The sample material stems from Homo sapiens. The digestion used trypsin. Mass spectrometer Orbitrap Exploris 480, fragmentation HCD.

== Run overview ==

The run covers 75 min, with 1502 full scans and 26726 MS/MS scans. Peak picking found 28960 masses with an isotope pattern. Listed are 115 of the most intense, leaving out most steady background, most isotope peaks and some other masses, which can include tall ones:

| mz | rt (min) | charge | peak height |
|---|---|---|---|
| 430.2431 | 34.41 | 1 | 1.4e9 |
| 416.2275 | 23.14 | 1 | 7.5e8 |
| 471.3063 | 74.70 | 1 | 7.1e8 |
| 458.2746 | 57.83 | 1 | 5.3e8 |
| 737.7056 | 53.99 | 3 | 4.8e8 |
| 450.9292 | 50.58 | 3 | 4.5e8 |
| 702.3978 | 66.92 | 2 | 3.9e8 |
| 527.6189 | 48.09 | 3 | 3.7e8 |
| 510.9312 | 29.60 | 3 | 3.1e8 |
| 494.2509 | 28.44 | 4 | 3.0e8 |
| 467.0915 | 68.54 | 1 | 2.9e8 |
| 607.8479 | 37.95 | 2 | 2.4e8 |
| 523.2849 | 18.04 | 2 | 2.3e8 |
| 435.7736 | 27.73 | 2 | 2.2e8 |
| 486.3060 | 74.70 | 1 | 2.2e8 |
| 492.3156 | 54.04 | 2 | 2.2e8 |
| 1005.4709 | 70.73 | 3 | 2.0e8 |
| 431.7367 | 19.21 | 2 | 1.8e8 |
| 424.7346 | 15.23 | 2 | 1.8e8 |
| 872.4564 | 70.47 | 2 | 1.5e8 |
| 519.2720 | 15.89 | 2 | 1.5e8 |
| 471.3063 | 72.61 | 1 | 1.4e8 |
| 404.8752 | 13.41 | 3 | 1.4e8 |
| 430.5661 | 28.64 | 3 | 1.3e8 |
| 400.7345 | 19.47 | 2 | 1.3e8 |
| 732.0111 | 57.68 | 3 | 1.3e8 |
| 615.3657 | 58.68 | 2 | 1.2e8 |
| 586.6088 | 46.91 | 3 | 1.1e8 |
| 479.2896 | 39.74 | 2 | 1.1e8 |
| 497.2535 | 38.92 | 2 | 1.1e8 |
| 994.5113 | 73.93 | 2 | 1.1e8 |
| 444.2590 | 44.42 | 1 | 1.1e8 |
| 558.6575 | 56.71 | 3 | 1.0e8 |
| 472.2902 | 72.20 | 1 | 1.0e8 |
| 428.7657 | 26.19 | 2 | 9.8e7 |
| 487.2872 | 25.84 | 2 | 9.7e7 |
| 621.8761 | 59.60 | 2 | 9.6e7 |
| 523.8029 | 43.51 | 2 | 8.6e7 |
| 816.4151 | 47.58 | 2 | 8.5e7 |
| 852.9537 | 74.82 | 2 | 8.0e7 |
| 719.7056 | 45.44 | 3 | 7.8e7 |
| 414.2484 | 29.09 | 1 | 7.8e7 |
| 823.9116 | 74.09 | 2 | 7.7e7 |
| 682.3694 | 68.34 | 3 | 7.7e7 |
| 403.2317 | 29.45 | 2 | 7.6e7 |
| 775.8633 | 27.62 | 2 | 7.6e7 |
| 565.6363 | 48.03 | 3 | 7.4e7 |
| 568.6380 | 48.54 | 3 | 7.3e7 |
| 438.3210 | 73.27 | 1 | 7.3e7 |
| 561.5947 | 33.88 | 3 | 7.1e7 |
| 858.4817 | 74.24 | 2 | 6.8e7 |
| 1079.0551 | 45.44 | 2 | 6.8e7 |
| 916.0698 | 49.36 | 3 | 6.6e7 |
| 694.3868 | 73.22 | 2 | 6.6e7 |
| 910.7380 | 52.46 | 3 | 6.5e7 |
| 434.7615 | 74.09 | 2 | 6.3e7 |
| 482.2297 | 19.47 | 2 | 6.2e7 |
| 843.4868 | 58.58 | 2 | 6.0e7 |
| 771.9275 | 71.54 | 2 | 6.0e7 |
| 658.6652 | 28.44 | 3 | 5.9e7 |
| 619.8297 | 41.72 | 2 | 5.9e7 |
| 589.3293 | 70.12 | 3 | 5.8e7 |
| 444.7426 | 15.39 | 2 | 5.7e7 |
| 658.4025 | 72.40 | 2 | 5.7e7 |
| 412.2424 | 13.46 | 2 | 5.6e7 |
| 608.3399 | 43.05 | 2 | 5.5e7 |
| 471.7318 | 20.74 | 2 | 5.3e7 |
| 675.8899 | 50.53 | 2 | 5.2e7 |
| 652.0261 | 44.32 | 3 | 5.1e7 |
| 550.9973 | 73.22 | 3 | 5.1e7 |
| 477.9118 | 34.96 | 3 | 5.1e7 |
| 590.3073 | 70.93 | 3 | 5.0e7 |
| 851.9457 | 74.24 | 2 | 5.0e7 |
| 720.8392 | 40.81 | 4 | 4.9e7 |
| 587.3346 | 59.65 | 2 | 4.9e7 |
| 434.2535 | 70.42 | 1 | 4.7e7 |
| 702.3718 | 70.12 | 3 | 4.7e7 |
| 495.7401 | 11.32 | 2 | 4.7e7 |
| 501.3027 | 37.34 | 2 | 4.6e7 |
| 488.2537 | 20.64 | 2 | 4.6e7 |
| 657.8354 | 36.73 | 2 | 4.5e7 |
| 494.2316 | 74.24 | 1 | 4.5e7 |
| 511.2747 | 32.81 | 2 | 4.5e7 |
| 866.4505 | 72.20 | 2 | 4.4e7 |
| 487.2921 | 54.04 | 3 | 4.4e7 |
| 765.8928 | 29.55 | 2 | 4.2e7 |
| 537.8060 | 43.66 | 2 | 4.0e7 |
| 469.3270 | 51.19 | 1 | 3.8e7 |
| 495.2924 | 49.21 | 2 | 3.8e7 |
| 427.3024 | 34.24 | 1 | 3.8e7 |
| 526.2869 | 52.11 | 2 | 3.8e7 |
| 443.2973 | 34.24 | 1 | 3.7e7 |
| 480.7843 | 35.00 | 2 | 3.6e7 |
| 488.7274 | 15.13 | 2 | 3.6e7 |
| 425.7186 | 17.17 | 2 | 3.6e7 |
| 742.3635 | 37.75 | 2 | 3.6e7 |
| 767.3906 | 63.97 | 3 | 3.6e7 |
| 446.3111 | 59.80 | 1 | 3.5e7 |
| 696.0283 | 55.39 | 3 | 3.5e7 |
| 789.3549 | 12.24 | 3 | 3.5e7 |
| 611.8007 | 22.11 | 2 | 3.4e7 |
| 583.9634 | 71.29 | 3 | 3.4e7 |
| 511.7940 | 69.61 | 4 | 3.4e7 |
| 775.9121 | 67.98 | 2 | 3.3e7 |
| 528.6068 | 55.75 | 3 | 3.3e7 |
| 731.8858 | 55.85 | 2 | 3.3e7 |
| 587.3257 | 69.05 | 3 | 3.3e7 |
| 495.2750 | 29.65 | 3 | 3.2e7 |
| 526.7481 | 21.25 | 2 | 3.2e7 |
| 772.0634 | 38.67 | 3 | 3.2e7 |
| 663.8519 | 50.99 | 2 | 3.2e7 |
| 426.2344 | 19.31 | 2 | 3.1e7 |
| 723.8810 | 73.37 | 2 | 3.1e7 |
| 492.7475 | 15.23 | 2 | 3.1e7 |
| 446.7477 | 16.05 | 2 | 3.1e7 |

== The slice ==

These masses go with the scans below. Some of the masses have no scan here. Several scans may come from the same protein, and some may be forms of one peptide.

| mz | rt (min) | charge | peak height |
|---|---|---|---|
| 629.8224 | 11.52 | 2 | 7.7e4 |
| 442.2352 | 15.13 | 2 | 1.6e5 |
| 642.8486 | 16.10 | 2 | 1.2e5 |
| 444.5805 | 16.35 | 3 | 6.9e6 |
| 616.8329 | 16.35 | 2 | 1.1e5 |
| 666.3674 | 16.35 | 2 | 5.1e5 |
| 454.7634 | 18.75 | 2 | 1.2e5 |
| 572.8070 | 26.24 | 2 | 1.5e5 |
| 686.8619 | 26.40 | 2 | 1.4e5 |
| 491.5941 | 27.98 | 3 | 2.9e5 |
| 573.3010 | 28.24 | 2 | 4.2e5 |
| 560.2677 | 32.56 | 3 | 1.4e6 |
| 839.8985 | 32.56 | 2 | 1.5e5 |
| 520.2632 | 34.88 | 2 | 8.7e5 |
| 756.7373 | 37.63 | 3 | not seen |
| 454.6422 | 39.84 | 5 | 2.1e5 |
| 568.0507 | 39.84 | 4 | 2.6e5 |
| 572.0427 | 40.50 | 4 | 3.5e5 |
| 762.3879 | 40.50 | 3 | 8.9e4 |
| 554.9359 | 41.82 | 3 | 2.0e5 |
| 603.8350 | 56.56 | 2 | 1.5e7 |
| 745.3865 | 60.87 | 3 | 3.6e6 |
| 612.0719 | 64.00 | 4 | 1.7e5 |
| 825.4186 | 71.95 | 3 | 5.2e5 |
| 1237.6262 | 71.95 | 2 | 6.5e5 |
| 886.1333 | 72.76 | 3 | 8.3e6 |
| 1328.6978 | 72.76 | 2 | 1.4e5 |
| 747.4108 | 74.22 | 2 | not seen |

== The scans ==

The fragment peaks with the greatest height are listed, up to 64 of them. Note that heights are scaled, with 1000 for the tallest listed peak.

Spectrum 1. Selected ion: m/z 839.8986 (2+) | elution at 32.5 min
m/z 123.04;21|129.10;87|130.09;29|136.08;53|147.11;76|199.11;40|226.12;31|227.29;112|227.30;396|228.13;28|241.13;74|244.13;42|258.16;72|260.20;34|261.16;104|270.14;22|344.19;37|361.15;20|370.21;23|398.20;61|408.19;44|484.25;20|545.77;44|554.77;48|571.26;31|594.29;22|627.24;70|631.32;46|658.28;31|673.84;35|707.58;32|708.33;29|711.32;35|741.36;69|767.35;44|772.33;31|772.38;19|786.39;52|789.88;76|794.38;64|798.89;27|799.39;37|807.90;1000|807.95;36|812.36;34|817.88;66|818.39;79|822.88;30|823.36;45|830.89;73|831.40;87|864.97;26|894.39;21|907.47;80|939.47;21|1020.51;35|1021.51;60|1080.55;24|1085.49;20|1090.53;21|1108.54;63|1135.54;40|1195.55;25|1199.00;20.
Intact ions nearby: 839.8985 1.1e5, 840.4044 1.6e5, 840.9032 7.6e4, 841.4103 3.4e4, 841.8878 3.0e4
Peak assignments:
147.11  y1
261.16  y2
408.19  y3
571.26  y4
658.28  y5
772.33  y6
1195.55  y9
711.32  y11++
258.16  b2
484.25  b4
631.32  b5
794.38  b6
907.47  b7
1021.51  b8
1108.54  b9
554.77  b9++
129.10  y1-H2O
130.09  y1-NH3
244.13  y2-NH3
344.19  y3-CH4SO
594.29  y5-CH4SO
708.33  y6-CH4SO
241.13  b2-NH3
1090.53  b9-H2O
545.77  b9-H2O++
1080.55  a9
807.90  precursor-CH4SO++
830.89  precursor-H2O++
136.08  imm Y
831.40  precursor-H2O++ M+1
Peptide call: TRPEFYLNSYM[Oxidation]NK (almost certain, 99%)

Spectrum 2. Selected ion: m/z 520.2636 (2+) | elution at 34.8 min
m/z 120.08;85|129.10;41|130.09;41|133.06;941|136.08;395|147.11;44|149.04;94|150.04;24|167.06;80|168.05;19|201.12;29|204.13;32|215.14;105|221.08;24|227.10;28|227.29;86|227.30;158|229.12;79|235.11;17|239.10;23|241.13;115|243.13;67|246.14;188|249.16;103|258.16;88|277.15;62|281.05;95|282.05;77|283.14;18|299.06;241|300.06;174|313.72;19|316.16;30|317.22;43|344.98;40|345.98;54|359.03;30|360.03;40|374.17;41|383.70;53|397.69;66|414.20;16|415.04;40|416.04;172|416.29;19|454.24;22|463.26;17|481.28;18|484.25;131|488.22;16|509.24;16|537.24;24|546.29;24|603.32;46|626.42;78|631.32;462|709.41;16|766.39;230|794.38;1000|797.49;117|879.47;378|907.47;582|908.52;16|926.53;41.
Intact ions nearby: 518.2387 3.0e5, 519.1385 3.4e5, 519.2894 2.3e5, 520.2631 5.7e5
Compared with scan 1, this peptide measures about 639.27 Da lighter. The peaks in common include that scan's b2, b4, b5, b6 and b7. Moved by the same mass: scan 1's y6 to 133.06 (y1 here).
Peak assignments:
133.06  y1
246.14  y2
258.16  b2
484.25  b4
631.32  b5
316.16  b5++
794.38  b6
397.69  b6++
907.47  b7
454.24  b7++
229.12  y2-NH3
241.13  b2-NH3
603.32  a5
766.39  a6
879.47  a7
227.10  int(PE)
249.16  int(YL-CO)
277.15  int(YL)
374.17  int(PEF)
537.24  int(PEFY)
120.08  imm F
136.08  imm Y
Peptide call: TRPEFYLN (highly likely, 95%)

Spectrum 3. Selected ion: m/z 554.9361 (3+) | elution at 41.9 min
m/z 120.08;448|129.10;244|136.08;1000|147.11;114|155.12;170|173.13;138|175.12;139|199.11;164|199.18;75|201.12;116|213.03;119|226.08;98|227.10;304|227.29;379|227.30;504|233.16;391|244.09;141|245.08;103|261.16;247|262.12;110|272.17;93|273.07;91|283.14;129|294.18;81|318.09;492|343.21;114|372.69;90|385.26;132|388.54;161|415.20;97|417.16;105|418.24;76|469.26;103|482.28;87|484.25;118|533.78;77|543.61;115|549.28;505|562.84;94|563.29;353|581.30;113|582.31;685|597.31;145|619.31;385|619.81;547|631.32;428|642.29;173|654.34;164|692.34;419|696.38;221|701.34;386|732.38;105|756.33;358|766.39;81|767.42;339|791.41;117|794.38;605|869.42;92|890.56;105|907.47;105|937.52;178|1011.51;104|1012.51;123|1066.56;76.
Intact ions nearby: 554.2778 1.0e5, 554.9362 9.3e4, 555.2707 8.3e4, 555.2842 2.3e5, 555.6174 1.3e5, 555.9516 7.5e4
Against scan 1, this peptide measures about 16.00 Da lighter. Recurring here: scan 1's b4, b5, b6, b7 and y1. Moved by the same mass: scan 1's y5 to 642.29, y6 to 756.33.
Peak assignments:
147.11  y1
642.29  y5
756.33  y6
869.42  y7
484.25  b4
631.32  b5
794.38  b6
907.47  b7
129.10  y1-H2O
766.39  a6
120.08  imm F
136.08  imm Y
Peptide call: TRPEFYLNSYMNK (almost certain, 99%)

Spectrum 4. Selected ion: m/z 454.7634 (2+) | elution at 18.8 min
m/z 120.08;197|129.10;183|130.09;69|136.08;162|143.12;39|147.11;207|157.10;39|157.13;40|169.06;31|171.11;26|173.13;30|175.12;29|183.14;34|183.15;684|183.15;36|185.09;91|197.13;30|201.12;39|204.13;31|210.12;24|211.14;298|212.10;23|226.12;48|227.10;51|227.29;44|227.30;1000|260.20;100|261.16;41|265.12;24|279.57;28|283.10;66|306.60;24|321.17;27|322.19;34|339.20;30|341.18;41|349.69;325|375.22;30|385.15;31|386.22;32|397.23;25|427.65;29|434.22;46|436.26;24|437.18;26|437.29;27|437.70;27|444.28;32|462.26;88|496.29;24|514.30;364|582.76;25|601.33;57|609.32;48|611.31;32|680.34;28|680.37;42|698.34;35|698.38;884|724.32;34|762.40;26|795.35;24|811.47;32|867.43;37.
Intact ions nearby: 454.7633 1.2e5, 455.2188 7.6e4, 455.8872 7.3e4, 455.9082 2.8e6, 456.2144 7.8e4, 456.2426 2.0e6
Peak assignments:
147.11  y1
204.13  y2
261.16  y3
514.30  y6
601.33  y7
698.38  y8
349.69  y8++
811.47  y9
211.14  b2
129.10  y1-H2O
130.09  y1-NH3
680.37  y8-H2O
341.18  y8-NH3++
397.23  y9-H2O++
183.15  a2
157.10  int(GV)
185.09  int(PS)
Peptide call: PLPSPGVGGK (almost certain, 99%)

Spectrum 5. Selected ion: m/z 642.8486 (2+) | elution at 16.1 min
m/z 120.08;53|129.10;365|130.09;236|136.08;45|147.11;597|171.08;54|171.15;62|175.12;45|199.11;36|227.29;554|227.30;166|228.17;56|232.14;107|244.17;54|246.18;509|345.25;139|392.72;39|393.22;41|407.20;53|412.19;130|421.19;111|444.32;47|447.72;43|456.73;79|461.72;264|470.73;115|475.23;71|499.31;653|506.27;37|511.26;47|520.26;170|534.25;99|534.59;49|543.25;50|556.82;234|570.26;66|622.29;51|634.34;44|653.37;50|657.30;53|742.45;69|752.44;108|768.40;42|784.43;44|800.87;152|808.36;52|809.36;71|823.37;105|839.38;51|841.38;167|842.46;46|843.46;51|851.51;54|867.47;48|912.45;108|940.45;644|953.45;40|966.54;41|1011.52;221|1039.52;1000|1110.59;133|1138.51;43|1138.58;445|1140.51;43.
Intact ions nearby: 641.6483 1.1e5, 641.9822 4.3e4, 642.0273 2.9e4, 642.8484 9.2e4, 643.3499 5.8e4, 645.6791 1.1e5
Peak assignments:
147.11  y1
246.18  y2
345.25  y3
444.32  y4
742.45  y7
499.31  y9++
556.82  y10++
543.25  b5
657.30  b6
841.38  b8
421.19  b8++
940.45  b9
470.73  b9++
1039.52  b10
520.26  b10++
1138.58  b11
129.10  y1-H2O
130.09  y1-NH3
228.17  y2-H2O
823.37  b8-H2O
412.19  b8-H2O++
461.72  b9-H2O++
511.26  b10-H2O++
912.45  a9
1011.52  a10
1110.59  a11
634.34  precursor-NH3++
Peptide call: GDDVRNPSVVVK (almost certain, 99%)

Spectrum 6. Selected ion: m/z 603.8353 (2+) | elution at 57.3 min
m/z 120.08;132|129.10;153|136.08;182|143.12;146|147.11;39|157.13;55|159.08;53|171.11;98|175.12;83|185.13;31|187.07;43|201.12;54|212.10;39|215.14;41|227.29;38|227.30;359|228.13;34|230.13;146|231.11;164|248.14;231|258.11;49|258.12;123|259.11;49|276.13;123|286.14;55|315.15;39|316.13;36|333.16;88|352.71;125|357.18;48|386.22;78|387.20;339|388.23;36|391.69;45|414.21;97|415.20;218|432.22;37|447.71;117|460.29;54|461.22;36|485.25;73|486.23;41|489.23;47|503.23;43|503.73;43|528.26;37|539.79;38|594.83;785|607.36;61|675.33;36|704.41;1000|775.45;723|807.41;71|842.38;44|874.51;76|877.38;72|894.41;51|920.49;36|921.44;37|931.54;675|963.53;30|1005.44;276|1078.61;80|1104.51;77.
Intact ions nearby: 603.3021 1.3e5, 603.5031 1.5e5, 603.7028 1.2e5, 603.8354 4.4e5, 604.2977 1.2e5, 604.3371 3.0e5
Peak assignments:
175.12  y1
460.29  y4
607.36  y5
704.41  y6
352.71  y6++
775.45  y7
388.23  y7++
874.51  y8
931.54  y9
276.13  b2
333.16  b3
432.22  b4
258.12  b2-H2O
259.11  b2-NH3
315.15  b3-H2O
316.13  b3-NH3
414.21  b4-H2O
415.20  b4-NH3
485.25  b5-H2O
486.23  b5-NH3
248.14  a2
594.83  precursor-H2O++
157.13  int(IA-CO)
185.13  int(IA)
215.14  int(TI)
228.13  int(GVA)
120.08  imm F
Peptide call: QFGVAPFTIAR (almost certain, 99%)
Looks chimeric with: VADALTNAVAHVDDM[Oxidation]PNALSALSDLHAHK, charge 5, m/z 603.30; its peaks: y1 147.11, b2 171.11, b3 286.14, b4 357.18, y7 807.41, y8 920.49

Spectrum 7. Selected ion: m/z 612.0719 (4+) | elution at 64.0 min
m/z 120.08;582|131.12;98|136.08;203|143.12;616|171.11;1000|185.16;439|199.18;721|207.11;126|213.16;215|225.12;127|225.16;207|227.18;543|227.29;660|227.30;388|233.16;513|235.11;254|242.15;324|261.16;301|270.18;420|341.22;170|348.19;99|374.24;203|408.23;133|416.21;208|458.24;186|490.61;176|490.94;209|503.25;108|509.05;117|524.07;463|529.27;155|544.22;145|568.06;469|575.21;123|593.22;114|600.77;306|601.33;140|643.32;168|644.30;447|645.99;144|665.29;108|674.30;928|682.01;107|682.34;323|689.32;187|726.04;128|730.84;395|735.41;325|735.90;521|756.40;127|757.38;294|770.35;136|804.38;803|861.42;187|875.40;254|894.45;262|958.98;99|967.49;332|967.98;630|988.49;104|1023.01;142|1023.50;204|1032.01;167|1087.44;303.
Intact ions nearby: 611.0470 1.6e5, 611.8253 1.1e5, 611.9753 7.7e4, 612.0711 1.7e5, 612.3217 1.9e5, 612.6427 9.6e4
Peak assignments:
458.24  y4
529.27  y5
644.30  y6
757.38  y7
735.90  y13++
490.94  y13+++
894.45  y16++
967.98  y17++
1032.01  y18++
726.04  y19+++
171.11  b2
270.18  b3
958.98  y17-H2O++
1023.01  y18-H2O++
1023.50  y18-NH3++
143.12  a2
341.22  int(VIQ)
374.24  int(FLL)
601.33  int(PKVEF)
120.08  imm F
Peptide call: VAVIQFSDDPKVEFLLN[Deamidated]AHSSK (more likely than not, 80%)

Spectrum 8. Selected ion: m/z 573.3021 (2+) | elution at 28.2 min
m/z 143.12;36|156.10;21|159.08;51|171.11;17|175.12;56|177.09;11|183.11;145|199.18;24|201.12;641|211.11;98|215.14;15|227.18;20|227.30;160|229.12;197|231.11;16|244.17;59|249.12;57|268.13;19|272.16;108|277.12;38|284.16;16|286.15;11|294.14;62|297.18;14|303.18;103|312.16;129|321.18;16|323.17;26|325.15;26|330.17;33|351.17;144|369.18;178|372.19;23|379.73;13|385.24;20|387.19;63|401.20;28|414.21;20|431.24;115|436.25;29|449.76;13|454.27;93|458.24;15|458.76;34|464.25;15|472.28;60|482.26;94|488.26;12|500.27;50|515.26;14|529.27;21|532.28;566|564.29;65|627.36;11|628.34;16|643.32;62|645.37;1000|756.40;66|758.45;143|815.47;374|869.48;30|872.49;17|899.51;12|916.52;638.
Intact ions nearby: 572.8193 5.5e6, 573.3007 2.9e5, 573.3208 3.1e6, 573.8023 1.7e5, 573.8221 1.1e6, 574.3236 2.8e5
Peak assignments:
321.18  y3
458.24  y4
529.27  y5
643.32  y6
756.40  y7
869.48  y8
277.12  b2
500.27  y9-NH3++
372.19  b3-H2O
249.12  a2
564.29  precursor-H2O++
Peptide call: EFLLNAHSSK (more likely than not, 75%)

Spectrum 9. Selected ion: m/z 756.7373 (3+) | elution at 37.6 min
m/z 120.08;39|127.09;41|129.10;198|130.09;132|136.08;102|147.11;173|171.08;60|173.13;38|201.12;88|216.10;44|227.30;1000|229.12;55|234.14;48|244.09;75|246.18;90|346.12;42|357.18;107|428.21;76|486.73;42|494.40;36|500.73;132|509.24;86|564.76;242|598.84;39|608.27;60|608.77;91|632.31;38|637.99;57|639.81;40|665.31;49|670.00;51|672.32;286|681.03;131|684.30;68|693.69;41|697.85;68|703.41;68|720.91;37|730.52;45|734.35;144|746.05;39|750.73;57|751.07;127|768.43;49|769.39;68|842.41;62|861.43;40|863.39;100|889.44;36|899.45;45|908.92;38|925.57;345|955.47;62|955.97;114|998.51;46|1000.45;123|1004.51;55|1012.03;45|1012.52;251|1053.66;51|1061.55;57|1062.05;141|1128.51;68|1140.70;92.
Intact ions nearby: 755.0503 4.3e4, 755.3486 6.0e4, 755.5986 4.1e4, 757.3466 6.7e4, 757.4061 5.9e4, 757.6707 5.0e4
Peak assignments:
147.11  y1
246.18  y2
925.57  y8
1053.66  y9
1140.70  y10
703.41  y12++
229.12  b2
734.35  b6
863.39  b7
1000.45  b8
500.73  b8++
1128.51  b9
564.76  b9++
608.27  b10++
672.32  b11++
955.47  b16++
1061.55  b18++
129.10  y1-H2O
130.09  y1-NH3
889.44  b15-H2O++
201.12  a2
750.73  precursor-H2O+++
751.07  precursor-NH3+++
216.10  int(QS)
120.08  imm F
955.97  b16++ M+1
1062.05  b18++ M+1
Peptide call: VESRFDEHQSKPEILNLVK (almost certain, 99%)

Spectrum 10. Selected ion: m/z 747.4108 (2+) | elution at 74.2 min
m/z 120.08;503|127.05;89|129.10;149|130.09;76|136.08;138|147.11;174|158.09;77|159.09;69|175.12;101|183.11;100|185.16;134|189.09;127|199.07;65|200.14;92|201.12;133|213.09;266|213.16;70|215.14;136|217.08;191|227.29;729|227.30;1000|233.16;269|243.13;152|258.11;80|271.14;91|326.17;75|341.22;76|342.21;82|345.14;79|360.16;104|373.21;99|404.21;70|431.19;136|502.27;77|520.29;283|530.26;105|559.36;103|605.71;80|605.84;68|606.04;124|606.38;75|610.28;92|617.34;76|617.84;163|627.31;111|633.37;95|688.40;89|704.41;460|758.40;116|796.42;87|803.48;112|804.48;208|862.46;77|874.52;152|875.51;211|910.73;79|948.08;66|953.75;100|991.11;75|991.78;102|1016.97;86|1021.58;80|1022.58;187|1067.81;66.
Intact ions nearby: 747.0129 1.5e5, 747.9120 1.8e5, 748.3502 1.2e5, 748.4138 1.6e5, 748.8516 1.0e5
Peak assignments:
175.12  y1
520.29  y4
633.37  y5
704.41  y6
803.48  y7
874.52  y8
1021.58  y9
617.34  y11++
158.09  y1-NH3
233.16  a2
326.17  int(IPD)
360.16  int(PDF)
431.19  int(PDFA)
530.26  int(PDFAV)
120.08  imm F
Peptide call: FIPDFAVAIPTFR (almost certain, 99%)

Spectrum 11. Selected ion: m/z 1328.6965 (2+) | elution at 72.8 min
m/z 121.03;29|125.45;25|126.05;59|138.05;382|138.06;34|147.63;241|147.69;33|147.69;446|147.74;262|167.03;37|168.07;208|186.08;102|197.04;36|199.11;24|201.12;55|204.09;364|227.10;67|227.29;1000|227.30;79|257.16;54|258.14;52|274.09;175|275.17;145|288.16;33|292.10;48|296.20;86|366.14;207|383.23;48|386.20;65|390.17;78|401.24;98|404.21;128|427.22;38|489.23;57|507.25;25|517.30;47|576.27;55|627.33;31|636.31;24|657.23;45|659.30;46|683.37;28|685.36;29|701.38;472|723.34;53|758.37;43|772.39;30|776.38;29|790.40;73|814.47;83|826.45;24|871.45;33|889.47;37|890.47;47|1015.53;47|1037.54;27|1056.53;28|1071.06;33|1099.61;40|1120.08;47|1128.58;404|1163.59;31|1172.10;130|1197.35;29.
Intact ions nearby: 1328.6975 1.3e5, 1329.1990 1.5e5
Peak assignments:
275.17  y2
404.21  y3
517.30  y4
701.38  y6
814.47  y7
1099.61  y9
1015.53  y17++
1128.58  y19++
1172.10  y20++
201.12  b2
401.24  b4
627.33  b6
790.40  b7
889.47  b8
257.16  y2-H2O
258.14  y2-NH3
386.20  y3-H2O
683.37  y6-H2O
1071.06  y18-H2O++
1120.08  y19-NH3++
1163.59  y20-NH3++
296.20  b3-H2O
383.23  b4-H2O
772.39  b7-H2O
871.45  b8-H2O
288.16  int(SLS)
390.17  int(PEY)
427.22  int(LSPE)
489.23  int(PEYV)
636.31  int(PEYVF)
723.34  int(PEYVFS)
Peptide call: ISLSPEYVFSVSTFRELPSLEQK (almost certain, 99%)

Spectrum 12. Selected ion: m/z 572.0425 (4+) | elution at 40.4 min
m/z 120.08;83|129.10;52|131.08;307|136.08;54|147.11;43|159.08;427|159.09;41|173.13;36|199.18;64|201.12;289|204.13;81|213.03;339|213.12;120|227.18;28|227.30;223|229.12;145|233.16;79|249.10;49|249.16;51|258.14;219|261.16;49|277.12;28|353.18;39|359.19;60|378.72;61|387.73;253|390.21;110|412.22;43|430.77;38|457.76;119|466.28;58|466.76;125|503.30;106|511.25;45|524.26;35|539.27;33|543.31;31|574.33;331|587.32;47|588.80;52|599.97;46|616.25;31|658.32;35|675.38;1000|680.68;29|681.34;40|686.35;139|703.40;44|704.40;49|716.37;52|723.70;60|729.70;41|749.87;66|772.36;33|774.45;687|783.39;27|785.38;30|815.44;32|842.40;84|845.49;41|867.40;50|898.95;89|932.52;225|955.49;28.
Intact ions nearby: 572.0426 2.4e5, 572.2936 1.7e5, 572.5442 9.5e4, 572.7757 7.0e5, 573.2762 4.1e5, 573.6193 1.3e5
Peak assignments:
587.32  y5
716.37  y6
815.44  y7
681.34  y12++
749.87  y13++
842.40  y15++
898.95  y16++
955.49  y17++
686.35  y18+++
229.12  b2
201.12  a2
120.08  imm F
Peptide call: VEFLLNAHSSKDEVQ[Deamidated]NAVQR (highly likely, 85%)

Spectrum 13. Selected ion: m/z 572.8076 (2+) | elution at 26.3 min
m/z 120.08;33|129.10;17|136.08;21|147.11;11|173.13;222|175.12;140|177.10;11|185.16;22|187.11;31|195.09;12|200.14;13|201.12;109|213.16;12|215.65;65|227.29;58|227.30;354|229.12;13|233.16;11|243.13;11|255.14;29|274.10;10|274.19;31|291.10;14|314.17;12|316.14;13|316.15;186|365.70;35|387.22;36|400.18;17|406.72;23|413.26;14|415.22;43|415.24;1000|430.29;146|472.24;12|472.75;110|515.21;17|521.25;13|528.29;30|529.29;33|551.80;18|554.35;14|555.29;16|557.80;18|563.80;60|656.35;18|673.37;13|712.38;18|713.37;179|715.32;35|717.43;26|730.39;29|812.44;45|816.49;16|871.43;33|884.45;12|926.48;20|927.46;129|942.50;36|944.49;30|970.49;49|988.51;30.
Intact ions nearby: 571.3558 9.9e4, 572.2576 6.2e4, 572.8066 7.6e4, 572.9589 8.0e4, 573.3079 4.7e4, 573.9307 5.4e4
Peak assignments:
175.12  y1
274.19  y2
430.29  y3
730.39  y6
365.70  y6++
415.24  y7++
944.49  y8
472.75  y8++
529.29  y9++
201.12  b2
316.15  b3
415.22  b4
472.24  b5
715.32  b7
871.43  b8
970.49  b9
413.26  y3-NH3
528.29  y4-NH3
656.35  y5-NH3
712.38  y6-H2O
713.37  y6-NH3
812.44  y7-NH3
406.72  y7-NH3++
926.48  y8-H2O
927.46  y8-NH3
173.13  a2
387.22  a4
942.50  a9
563.80  precursor-H2O++
229.12  int(LD)
400.18  int(DVGQ)
Peptide call: SLDVGQDRVR (almost certain, 99%)

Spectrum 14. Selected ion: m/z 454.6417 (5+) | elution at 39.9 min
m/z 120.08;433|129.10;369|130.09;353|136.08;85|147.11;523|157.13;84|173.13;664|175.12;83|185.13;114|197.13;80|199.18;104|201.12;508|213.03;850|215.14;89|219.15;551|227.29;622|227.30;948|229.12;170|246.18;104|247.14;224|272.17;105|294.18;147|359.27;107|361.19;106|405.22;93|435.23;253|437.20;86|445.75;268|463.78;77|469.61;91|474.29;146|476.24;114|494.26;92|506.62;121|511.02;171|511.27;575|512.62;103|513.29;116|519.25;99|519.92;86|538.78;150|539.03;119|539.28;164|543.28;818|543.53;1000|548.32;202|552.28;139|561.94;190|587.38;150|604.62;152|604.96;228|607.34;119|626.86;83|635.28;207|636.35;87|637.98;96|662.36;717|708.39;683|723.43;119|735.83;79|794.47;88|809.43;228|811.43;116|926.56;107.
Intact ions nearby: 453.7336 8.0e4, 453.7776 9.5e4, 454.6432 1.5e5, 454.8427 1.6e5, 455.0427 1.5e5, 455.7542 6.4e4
Against scan 9, the neutral mass is about 0.98 Da heavier. Shared peaks include that scan's b2, y1 and y2. Shifted by that mass: that scan's y8 to 926.56.
Peak assignments:
147.11  y1
246.18  y2
359.27  y3
474.29  y4
587.38  y5
926.56  y8
463.78  y8++
469.61  y12+++
512.62  y13+++
229.12  b2
129.10  y1-H2O
130.09  y1-NH3
626.86  y11-NH3++
201.12  a2
120.08  imm F
Peptide call: VESRFDEHQSKPEILN[Deamidated]LVK (almost certain, 98%)

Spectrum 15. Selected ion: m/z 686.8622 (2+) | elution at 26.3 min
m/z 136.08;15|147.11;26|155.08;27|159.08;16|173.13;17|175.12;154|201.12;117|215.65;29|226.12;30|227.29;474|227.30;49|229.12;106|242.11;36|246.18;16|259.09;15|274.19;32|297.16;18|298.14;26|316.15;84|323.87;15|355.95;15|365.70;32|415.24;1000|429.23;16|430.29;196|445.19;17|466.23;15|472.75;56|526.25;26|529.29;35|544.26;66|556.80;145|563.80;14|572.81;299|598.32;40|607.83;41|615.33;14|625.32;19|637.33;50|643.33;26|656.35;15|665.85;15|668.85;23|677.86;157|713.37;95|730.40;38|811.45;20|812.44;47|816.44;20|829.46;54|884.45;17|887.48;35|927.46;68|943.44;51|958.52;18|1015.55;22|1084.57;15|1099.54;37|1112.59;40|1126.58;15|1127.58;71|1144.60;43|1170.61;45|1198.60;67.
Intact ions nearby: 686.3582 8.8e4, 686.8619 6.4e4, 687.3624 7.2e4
Against scan 13, the neutral mass is about 228.11 Da heavier. Shared peaks include scan 13's y1, y2, y3, y6, y6++, y7++, y8++ and y9++. Shifted by that mass: scan 13's b2 to 429.23 (b4 here), b3 to 544.26 (b5 here), b4 to 643.33 (b6 here), b7 to 943.44 (b9 here), b8 to 1099.54 (b10 here).
Peak assignments:
175.12  y1
274.19  y2
430.29  y3
730.40  y6
365.70  y6++
829.46  y7
415.24  y7++
472.75  y8++
529.29  y9++
1144.60  y10
572.81  y10++
637.33  y11++
229.12  b2
316.15  b3
429.23  b4
544.26  b5
643.33  b6
943.44  b9
1099.54  b10
1198.60  b11
656.35  y5-NH3
713.37  y6-NH3
811.45  y7-H2O
812.44  y7-NH3
927.46  y8-NH3
1127.58  y10-NH3
563.80  y10-H2O++
298.14  b3-H2O
526.25  b5-H2O
625.32  b6-H2O
201.12  a2
615.33  a6
1170.61  a11
677.86  precursor-H2O++
445.19  int(ESLD)
Peptide call: VESLDVGQDRVR (almost certain, 99%)

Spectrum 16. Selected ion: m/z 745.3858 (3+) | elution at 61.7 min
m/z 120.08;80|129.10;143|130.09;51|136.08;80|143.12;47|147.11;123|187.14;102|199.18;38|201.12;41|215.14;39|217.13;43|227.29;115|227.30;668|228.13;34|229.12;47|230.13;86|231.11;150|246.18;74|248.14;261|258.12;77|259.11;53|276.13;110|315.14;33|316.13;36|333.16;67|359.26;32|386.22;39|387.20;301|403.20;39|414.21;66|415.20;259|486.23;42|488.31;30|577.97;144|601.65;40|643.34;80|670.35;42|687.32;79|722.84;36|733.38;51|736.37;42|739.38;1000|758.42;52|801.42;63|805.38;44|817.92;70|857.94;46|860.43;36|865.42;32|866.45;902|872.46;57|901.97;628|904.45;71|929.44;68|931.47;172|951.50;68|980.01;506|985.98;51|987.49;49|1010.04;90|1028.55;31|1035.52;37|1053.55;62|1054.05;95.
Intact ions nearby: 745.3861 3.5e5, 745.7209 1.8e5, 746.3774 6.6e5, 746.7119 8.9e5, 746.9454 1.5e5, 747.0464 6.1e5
Compared with scan 6, this peptide measures about 1027.48 Da heavier. Recurring here: scan 6's b2 and b3. Shifted by that mass, divided by the ion's charge: that scan's y6++ to 866.45 (y15++ here), y7++ to 901.97 (y16++ here).
Peak assignments:
147.11  y1
246.18  y2
359.26  y3
488.31  y4
860.43  y7
931.47  y8
817.92  y14++
866.45  y15++
901.97  y16++
951.50  y17++
980.01  y18++
1053.55  y19++
276.13  b2
333.16  b3
129.10  y1-H2O
130.09  y1-NH3
857.94  y15-NH3++
258.12  b2-H2O
259.11  b2-NH3
315.14  b3-H2O
316.13  b3-NH3
414.21  b4-H2O
415.20  b4-NH3
486.23  b5-NH3
643.34  b12-H2O++
736.37  b14-H2O++
865.42  b16-NH3++
929.44  b17-H2O++
985.98  b18-H2O++
1035.52  b19-H2O++
248.14  a2
739.38  precursor-H2O+++
187.14  int(TI-CO)
215.14  int(TI)
228.13  int(GVA)
120.08  imm F
1054.05  y19++ M+1
Peptide call: QFGVAPFTIARN[Deamidated]ADQEELVK (highly likely, 95%)

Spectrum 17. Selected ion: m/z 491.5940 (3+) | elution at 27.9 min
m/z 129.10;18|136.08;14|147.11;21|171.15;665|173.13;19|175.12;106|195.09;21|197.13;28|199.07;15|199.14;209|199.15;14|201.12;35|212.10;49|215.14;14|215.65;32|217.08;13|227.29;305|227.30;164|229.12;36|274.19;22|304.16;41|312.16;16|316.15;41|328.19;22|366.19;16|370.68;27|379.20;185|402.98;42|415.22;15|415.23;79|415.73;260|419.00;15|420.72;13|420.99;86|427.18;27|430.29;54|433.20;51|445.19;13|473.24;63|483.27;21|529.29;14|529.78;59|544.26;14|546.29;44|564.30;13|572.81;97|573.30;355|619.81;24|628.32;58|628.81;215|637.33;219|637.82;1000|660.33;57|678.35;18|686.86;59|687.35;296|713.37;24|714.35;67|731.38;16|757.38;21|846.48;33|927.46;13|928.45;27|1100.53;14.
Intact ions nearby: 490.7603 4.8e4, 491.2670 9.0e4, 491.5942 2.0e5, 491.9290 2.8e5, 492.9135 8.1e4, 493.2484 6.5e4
Against scan 15, this peptide measures about 100.05 Da heavier. Shared peaks include that scan's y1, y2 and y3. Shifted by that mass, divided by the ion's charge: that scan's y6++ to 415.73 (y7++ here), y11++ to 687.35 (y12++ here).
Peak assignments:
175.12  y1
274.19  y2
430.29  y3
215.65  y3++
731.38  y6
366.19  y6++
415.73  y7++
473.24  y8++
529.78  y9++
573.30  y10++
637.82  y11++
687.35  y12++
199.14  b2
328.19  b3
415.22  b4
713.37  y6-H2O
714.35  y6-NH3
927.46  y8-H2O
564.30  y10-H2O++
628.81  y11-H2O++
678.35  y12-H2O++
171.15  a2
173.13  int(SL-CO)
199.07  int(ES-H2O)
201.12  int(SL)
217.08  int(ES)
229.12  int(VE)
316.15  int(VES)
445.19  int(ESLD)
Peptide call: VVESLDVGQ[Deamidated]DRVR (highly likely, 90%)

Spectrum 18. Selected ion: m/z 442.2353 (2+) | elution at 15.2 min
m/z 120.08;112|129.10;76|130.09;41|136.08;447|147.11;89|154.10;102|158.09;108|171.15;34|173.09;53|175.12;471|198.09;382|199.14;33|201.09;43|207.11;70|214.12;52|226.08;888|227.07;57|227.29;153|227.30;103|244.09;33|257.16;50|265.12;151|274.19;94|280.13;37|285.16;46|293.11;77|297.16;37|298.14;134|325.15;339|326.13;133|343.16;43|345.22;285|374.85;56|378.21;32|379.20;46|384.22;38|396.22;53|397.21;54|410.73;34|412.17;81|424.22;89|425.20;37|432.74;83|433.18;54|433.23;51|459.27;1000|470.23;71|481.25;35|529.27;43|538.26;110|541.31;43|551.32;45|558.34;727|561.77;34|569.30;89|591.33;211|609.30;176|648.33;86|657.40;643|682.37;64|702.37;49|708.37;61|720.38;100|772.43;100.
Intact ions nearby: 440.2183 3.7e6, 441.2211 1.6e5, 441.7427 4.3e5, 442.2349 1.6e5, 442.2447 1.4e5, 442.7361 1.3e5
Peak assignments:
175.12  y1
274.19  y2
345.22  y3
459.27  y4
558.34  y5
657.40  y6
772.43  y7
227.07  b2
326.13  b3
425.20  b4
158.09  y1-NH3
257.16  y2-NH3
541.31  y5-NH3
298.14  a3
397.21  a4
433.23  precursor-H2O++
171.15  int(VV-CO)
199.14  int(VV)
214.12  int(VN)
285.16  int(VNA)
384.22  int(VVNA)
Peptide call: [Gln->pyro-Glu]-QDVVNAVR (almost certain, 99%)

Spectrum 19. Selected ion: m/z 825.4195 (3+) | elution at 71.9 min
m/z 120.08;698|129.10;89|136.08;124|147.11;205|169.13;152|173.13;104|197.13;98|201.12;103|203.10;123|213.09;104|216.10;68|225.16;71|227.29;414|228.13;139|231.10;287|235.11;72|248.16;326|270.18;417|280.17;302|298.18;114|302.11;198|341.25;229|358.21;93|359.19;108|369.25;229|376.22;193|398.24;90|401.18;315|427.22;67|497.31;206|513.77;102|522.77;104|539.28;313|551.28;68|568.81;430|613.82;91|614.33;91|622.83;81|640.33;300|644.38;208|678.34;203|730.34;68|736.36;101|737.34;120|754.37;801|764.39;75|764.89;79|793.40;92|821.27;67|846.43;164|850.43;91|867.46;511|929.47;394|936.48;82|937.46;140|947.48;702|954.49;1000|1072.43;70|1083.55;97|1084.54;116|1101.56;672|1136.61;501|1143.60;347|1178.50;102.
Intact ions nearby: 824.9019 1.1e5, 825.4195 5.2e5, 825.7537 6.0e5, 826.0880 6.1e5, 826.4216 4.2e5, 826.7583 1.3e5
Peak assignments:
147.11  y1
248.16  y2
376.22  y3
539.28  y4
640.33  y5
754.37  y6
867.46  y7
954.49  y8
1101.56  y9
551.28  y9++
764.39  y13++
270.18  b3
369.25  b4
497.31  b5
644.38  b6
846.43  b8
947.48  b9
1143.60  b11
358.21  y3-H2O
359.19  y3-NH3
736.36  y6-H2O
737.34  y6-NH3
850.43  y7-NH3
936.48  y8-H2O
937.46  y8-NH3
1083.55  y9-H2O
1084.54  y9-NH3
929.47  b9-H2O
129.10  a2
341.25  a4
169.13  int(PV-CO)
173.13  int(VT-CO)
197.13  int(PV)
201.12  int(VT)
203.10  int(TE-CO)
213.09  int(TE-H2O)
216.10  int(NT)
228.13  int(VQ)
231.10  int(TE)
235.11  int(FS)
280.17  int(TPV-H2O)
298.18  int(TPV)
398.24  int(GLVQ)
427.22  int(PVTE)
120.08  imm F
136.08  imm Y
764.89  y13++ M+1
Peptide call: VGLVQFSDTPVTEFSLNTYQTK (almost certain, 99%)

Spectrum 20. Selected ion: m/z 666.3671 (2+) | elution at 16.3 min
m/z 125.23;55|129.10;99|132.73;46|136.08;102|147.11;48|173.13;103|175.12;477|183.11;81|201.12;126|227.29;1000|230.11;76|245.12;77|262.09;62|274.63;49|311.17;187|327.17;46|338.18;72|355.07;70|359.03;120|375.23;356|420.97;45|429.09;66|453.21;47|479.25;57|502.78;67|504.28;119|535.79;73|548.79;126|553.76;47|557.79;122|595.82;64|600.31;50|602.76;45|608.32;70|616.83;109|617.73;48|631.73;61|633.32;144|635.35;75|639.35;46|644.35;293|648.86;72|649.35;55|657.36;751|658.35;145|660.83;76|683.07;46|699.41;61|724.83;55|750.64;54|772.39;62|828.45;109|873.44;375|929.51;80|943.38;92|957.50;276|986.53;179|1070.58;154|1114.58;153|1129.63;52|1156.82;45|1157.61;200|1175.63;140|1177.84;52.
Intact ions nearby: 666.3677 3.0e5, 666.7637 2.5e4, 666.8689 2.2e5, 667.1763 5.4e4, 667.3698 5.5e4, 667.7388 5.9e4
Peak assignments:
175.12  y1
375.23  y3
504.28  y4
633.32  y5
616.83  y10++
201.12  b2
699.41  b6
828.45  b7
957.50  b8
479.25  b8++
1070.58  b9
535.79  b9++
1157.61  b10
245.12  y2-NH3
772.39  y6-NH3
873.44  y7-NH3
986.53  y8-NH3
1114.58  y9-NH3
557.79  y9-NH3++
608.32  y10-NH3++
183.11  b2-H2O
311.17  b3-H2O
173.13  a2
929.51  a8
1129.63  a10
657.36  precursor-H2O++
230.11  int(TQ)
Peptide call: VTQLTREELSR (almost certain, 99%)

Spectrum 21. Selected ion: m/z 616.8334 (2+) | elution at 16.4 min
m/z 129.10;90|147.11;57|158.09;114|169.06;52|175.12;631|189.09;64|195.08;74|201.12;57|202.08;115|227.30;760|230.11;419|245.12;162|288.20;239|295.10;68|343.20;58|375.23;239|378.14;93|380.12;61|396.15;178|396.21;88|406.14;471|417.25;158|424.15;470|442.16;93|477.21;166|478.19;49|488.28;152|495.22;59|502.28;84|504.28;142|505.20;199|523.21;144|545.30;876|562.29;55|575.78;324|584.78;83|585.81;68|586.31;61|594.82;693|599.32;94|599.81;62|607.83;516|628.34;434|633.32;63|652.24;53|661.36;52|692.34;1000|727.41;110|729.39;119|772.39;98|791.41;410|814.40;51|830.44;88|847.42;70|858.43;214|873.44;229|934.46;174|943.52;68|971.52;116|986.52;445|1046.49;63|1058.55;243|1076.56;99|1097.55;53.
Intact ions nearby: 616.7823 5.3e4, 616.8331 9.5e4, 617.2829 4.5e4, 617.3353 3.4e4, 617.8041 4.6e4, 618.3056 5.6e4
Against scan 20, this peptide measures about 99.07 Da lighter. The two peak together, so the shorter may have broken off the longer in the ion source. Recurring here: that scan's y1, y3, y4 and y5. Shifted by that mass: scan 20's b7 to 729.39 (b6 here), b8 to 858.43 (b7 here), b9 to 971.52 (b8 here), b10 to 1058.55 (b9 here).
Peak assignments:
175.12  y1
375.23  y3
504.28  y4
633.32  y5
502.28  y8++
230.11  b2
343.20  b3
729.39  b6
858.43  b7
971.52  b8
1058.55  b9
158.09  y1-NH3
245.12  y2-NH3
772.39  y6-NH3
873.44  y7-NH3
986.52  y8-NH3
830.44  a7
943.52  a8
607.83  precursor-H2O++
Peptide call: TQLTREELSR (almost certain, 99%)

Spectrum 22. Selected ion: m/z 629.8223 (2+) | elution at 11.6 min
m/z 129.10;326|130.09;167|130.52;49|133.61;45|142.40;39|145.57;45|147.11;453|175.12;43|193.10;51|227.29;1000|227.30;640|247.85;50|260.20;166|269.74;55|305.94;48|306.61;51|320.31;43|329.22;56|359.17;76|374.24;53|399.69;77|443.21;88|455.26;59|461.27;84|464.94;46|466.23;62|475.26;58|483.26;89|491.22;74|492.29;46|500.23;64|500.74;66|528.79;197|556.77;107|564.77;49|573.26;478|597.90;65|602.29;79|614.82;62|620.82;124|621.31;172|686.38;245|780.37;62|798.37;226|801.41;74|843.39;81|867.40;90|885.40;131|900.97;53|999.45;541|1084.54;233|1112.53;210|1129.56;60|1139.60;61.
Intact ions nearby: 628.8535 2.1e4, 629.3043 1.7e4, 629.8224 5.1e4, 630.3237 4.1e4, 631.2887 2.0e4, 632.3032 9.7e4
Peak assignments:
147.11  y1
260.20  y2
374.24  y3
461.27  y4
686.38  y7
801.41  y8
528.79  y10++
359.17  b3
573.26  b5
798.37  b8
399.69  b8++
885.40  b9
443.21  b9++
999.45  b10
500.23  b10++
1112.53  b11
556.77  b11++
129.10  y1-H2O
130.09  y1-NH3
780.37  b8-H2O
867.40  b9-H2O
491.22  b10-H2O++
1084.54  a11
620.82  precursor-H2O++
621.31  precursor-NH3++
483.26  int(PASNL)
500.74  b10++ M+1
Peptide call: SDRVDGPASNLK (almost certain, 99%)

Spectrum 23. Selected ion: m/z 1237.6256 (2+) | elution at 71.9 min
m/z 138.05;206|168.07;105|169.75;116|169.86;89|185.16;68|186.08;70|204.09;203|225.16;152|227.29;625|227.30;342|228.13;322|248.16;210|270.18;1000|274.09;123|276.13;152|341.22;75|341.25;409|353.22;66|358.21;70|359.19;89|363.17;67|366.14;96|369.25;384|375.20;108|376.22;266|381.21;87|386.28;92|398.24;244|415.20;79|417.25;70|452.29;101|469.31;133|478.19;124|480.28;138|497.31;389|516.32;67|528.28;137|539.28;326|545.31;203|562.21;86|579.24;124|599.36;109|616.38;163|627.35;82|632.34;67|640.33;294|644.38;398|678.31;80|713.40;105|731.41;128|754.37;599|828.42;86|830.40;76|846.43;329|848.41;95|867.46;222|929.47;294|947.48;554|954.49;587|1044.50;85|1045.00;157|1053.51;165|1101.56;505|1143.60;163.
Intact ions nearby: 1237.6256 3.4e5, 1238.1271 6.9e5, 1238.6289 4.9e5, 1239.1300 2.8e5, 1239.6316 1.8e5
The same neutral mass as scan 19, in a different charge state and at about the same time. The peaks in common include scan 19's y2, y3, y4, y5, y6, y7, y8 and y9.
Peak assignments:
248.16  y2
376.22  y3
539.28  y4
640.33  y5
754.37  y6
867.46  y7
954.49  y8
1101.56  y9
1053.51  y18++
270.18  b3
369.25  b4
497.31  b5
644.38  b6
731.41  b7
846.43  b8
947.48  b9
1143.60  b11
358.21  y3-H2O
359.19  y3-NH3
1044.50  y18-H2O++
1045.00  y18-NH3++
480.28  b5-NH3
627.35  b6-NH3
713.40  b7-H2O
828.42  b8-H2O
929.47  b9-H2O
341.25  a4
469.31  a5
616.38  a6
228.13  int(VQ)
276.13  int(QF)
341.22  int(LVQ)
363.17  int(QFS)
375.20  int(VQF)
398.24  int(GLVQ)
478.19  int(QFSD)
Peptide call: VGLVQFSDTPVTEFSLNTYQTK (almost certain, 99%)

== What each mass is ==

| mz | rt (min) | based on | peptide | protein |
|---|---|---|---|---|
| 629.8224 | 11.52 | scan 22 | SDRVDGPASNLK | COL6A3 |
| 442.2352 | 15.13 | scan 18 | [Gln->pyro-Glu]-QDVVNAVR | COL6A3 |
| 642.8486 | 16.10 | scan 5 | GDDVRNPSVVVK | COL6A3 |
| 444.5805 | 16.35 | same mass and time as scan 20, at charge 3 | VTQLTREELSR | COL6A3 |
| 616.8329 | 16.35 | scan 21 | TQLTREELSR | COL6A3 |
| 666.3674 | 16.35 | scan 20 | VTQLTREELSR | COL6A3 |
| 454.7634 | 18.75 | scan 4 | PLPSPGVGGK | COL6A3 |
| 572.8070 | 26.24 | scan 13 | SLDVGQDRVR | COL6A3 |
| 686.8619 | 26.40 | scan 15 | VESLDVGQDRVR | COL6A3 |
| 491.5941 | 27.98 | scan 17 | VVESLDVGQ[Deamidated]DRVR | COL6A3 |
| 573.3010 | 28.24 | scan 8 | EFLLNAHSSK (uncertain) | COL6A3, if the peptide is right |
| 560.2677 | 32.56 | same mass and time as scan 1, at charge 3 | TRPEFYLNSYM[Oxidation]NK | COL6A3 |
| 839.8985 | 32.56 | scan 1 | TRPEFYLNSYM[Oxidation]NK | COL6A3 |
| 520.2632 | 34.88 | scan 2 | TRPEFYLN | COL6A3 |
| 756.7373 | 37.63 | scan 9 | VESRFDEHQSKPEILNLVK | COL6A3 |
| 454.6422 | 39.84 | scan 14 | VESRFDEHQSKPEILN[Deamidated]LVK | COL6A3 |
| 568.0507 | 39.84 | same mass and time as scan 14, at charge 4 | VESRFDEHQSKPEILN[Deamidated]LVK | COL6A3 |
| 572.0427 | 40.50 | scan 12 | VEFLLNAHSSKDEVQ[Deamidated]NAVQR | COL6A3 |
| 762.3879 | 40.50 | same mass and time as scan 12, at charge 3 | VEFLLNAHSSKDEVQ[Deamidated]NAVQR | COL6A3 |
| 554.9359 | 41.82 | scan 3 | TRPEFYLNSYMNK | COL6A3 |
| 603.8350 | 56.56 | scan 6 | QFGVAPFTIAR | COL6A3 |
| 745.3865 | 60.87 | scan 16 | QFGVAPFTIARN[Deamidated]ADQEELVK | COL6A3 |
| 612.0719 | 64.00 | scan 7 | VAVIQFSDDPKVEFLLN[Deamidated]AHSSK (uncertain) | COL6A3, if the peptide is right |
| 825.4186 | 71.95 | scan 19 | VGLVQFSDTPVTEFSLNTYQTK | COL6A3 |
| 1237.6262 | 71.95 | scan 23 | VGLVQFSDTPVTEFSLNTYQTK | COL6A3 |
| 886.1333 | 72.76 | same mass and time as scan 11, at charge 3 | ISLSPEYVFSVSTFRELPSLEQK | COL6A3 |
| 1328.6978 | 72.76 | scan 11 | ISLSPEYVFSVSTFRELPSLEQK | COL6A3 |
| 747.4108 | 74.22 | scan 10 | FIPDFAVAIPTFR | COL6A3 |

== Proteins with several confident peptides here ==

- Scans 1, 2, 3, 4, 5, 6, 9, 10, 11, 12, 13, 14, 15, 16, 17, 18, 19, 20, 21, 22 and 23: 18 peptides of Collagen alpha-3(VI) chain (COL6A3, P12111). These scans cover residues 678-699, 886-904, 953-964, 1054-1066, 1076-1096, 1145-1156, 1180-1192, 1205-1215, 1222-1231, 1282-1301 and 1361-1403 of its 3177 residues. Scans 7 and 8 may belong here too.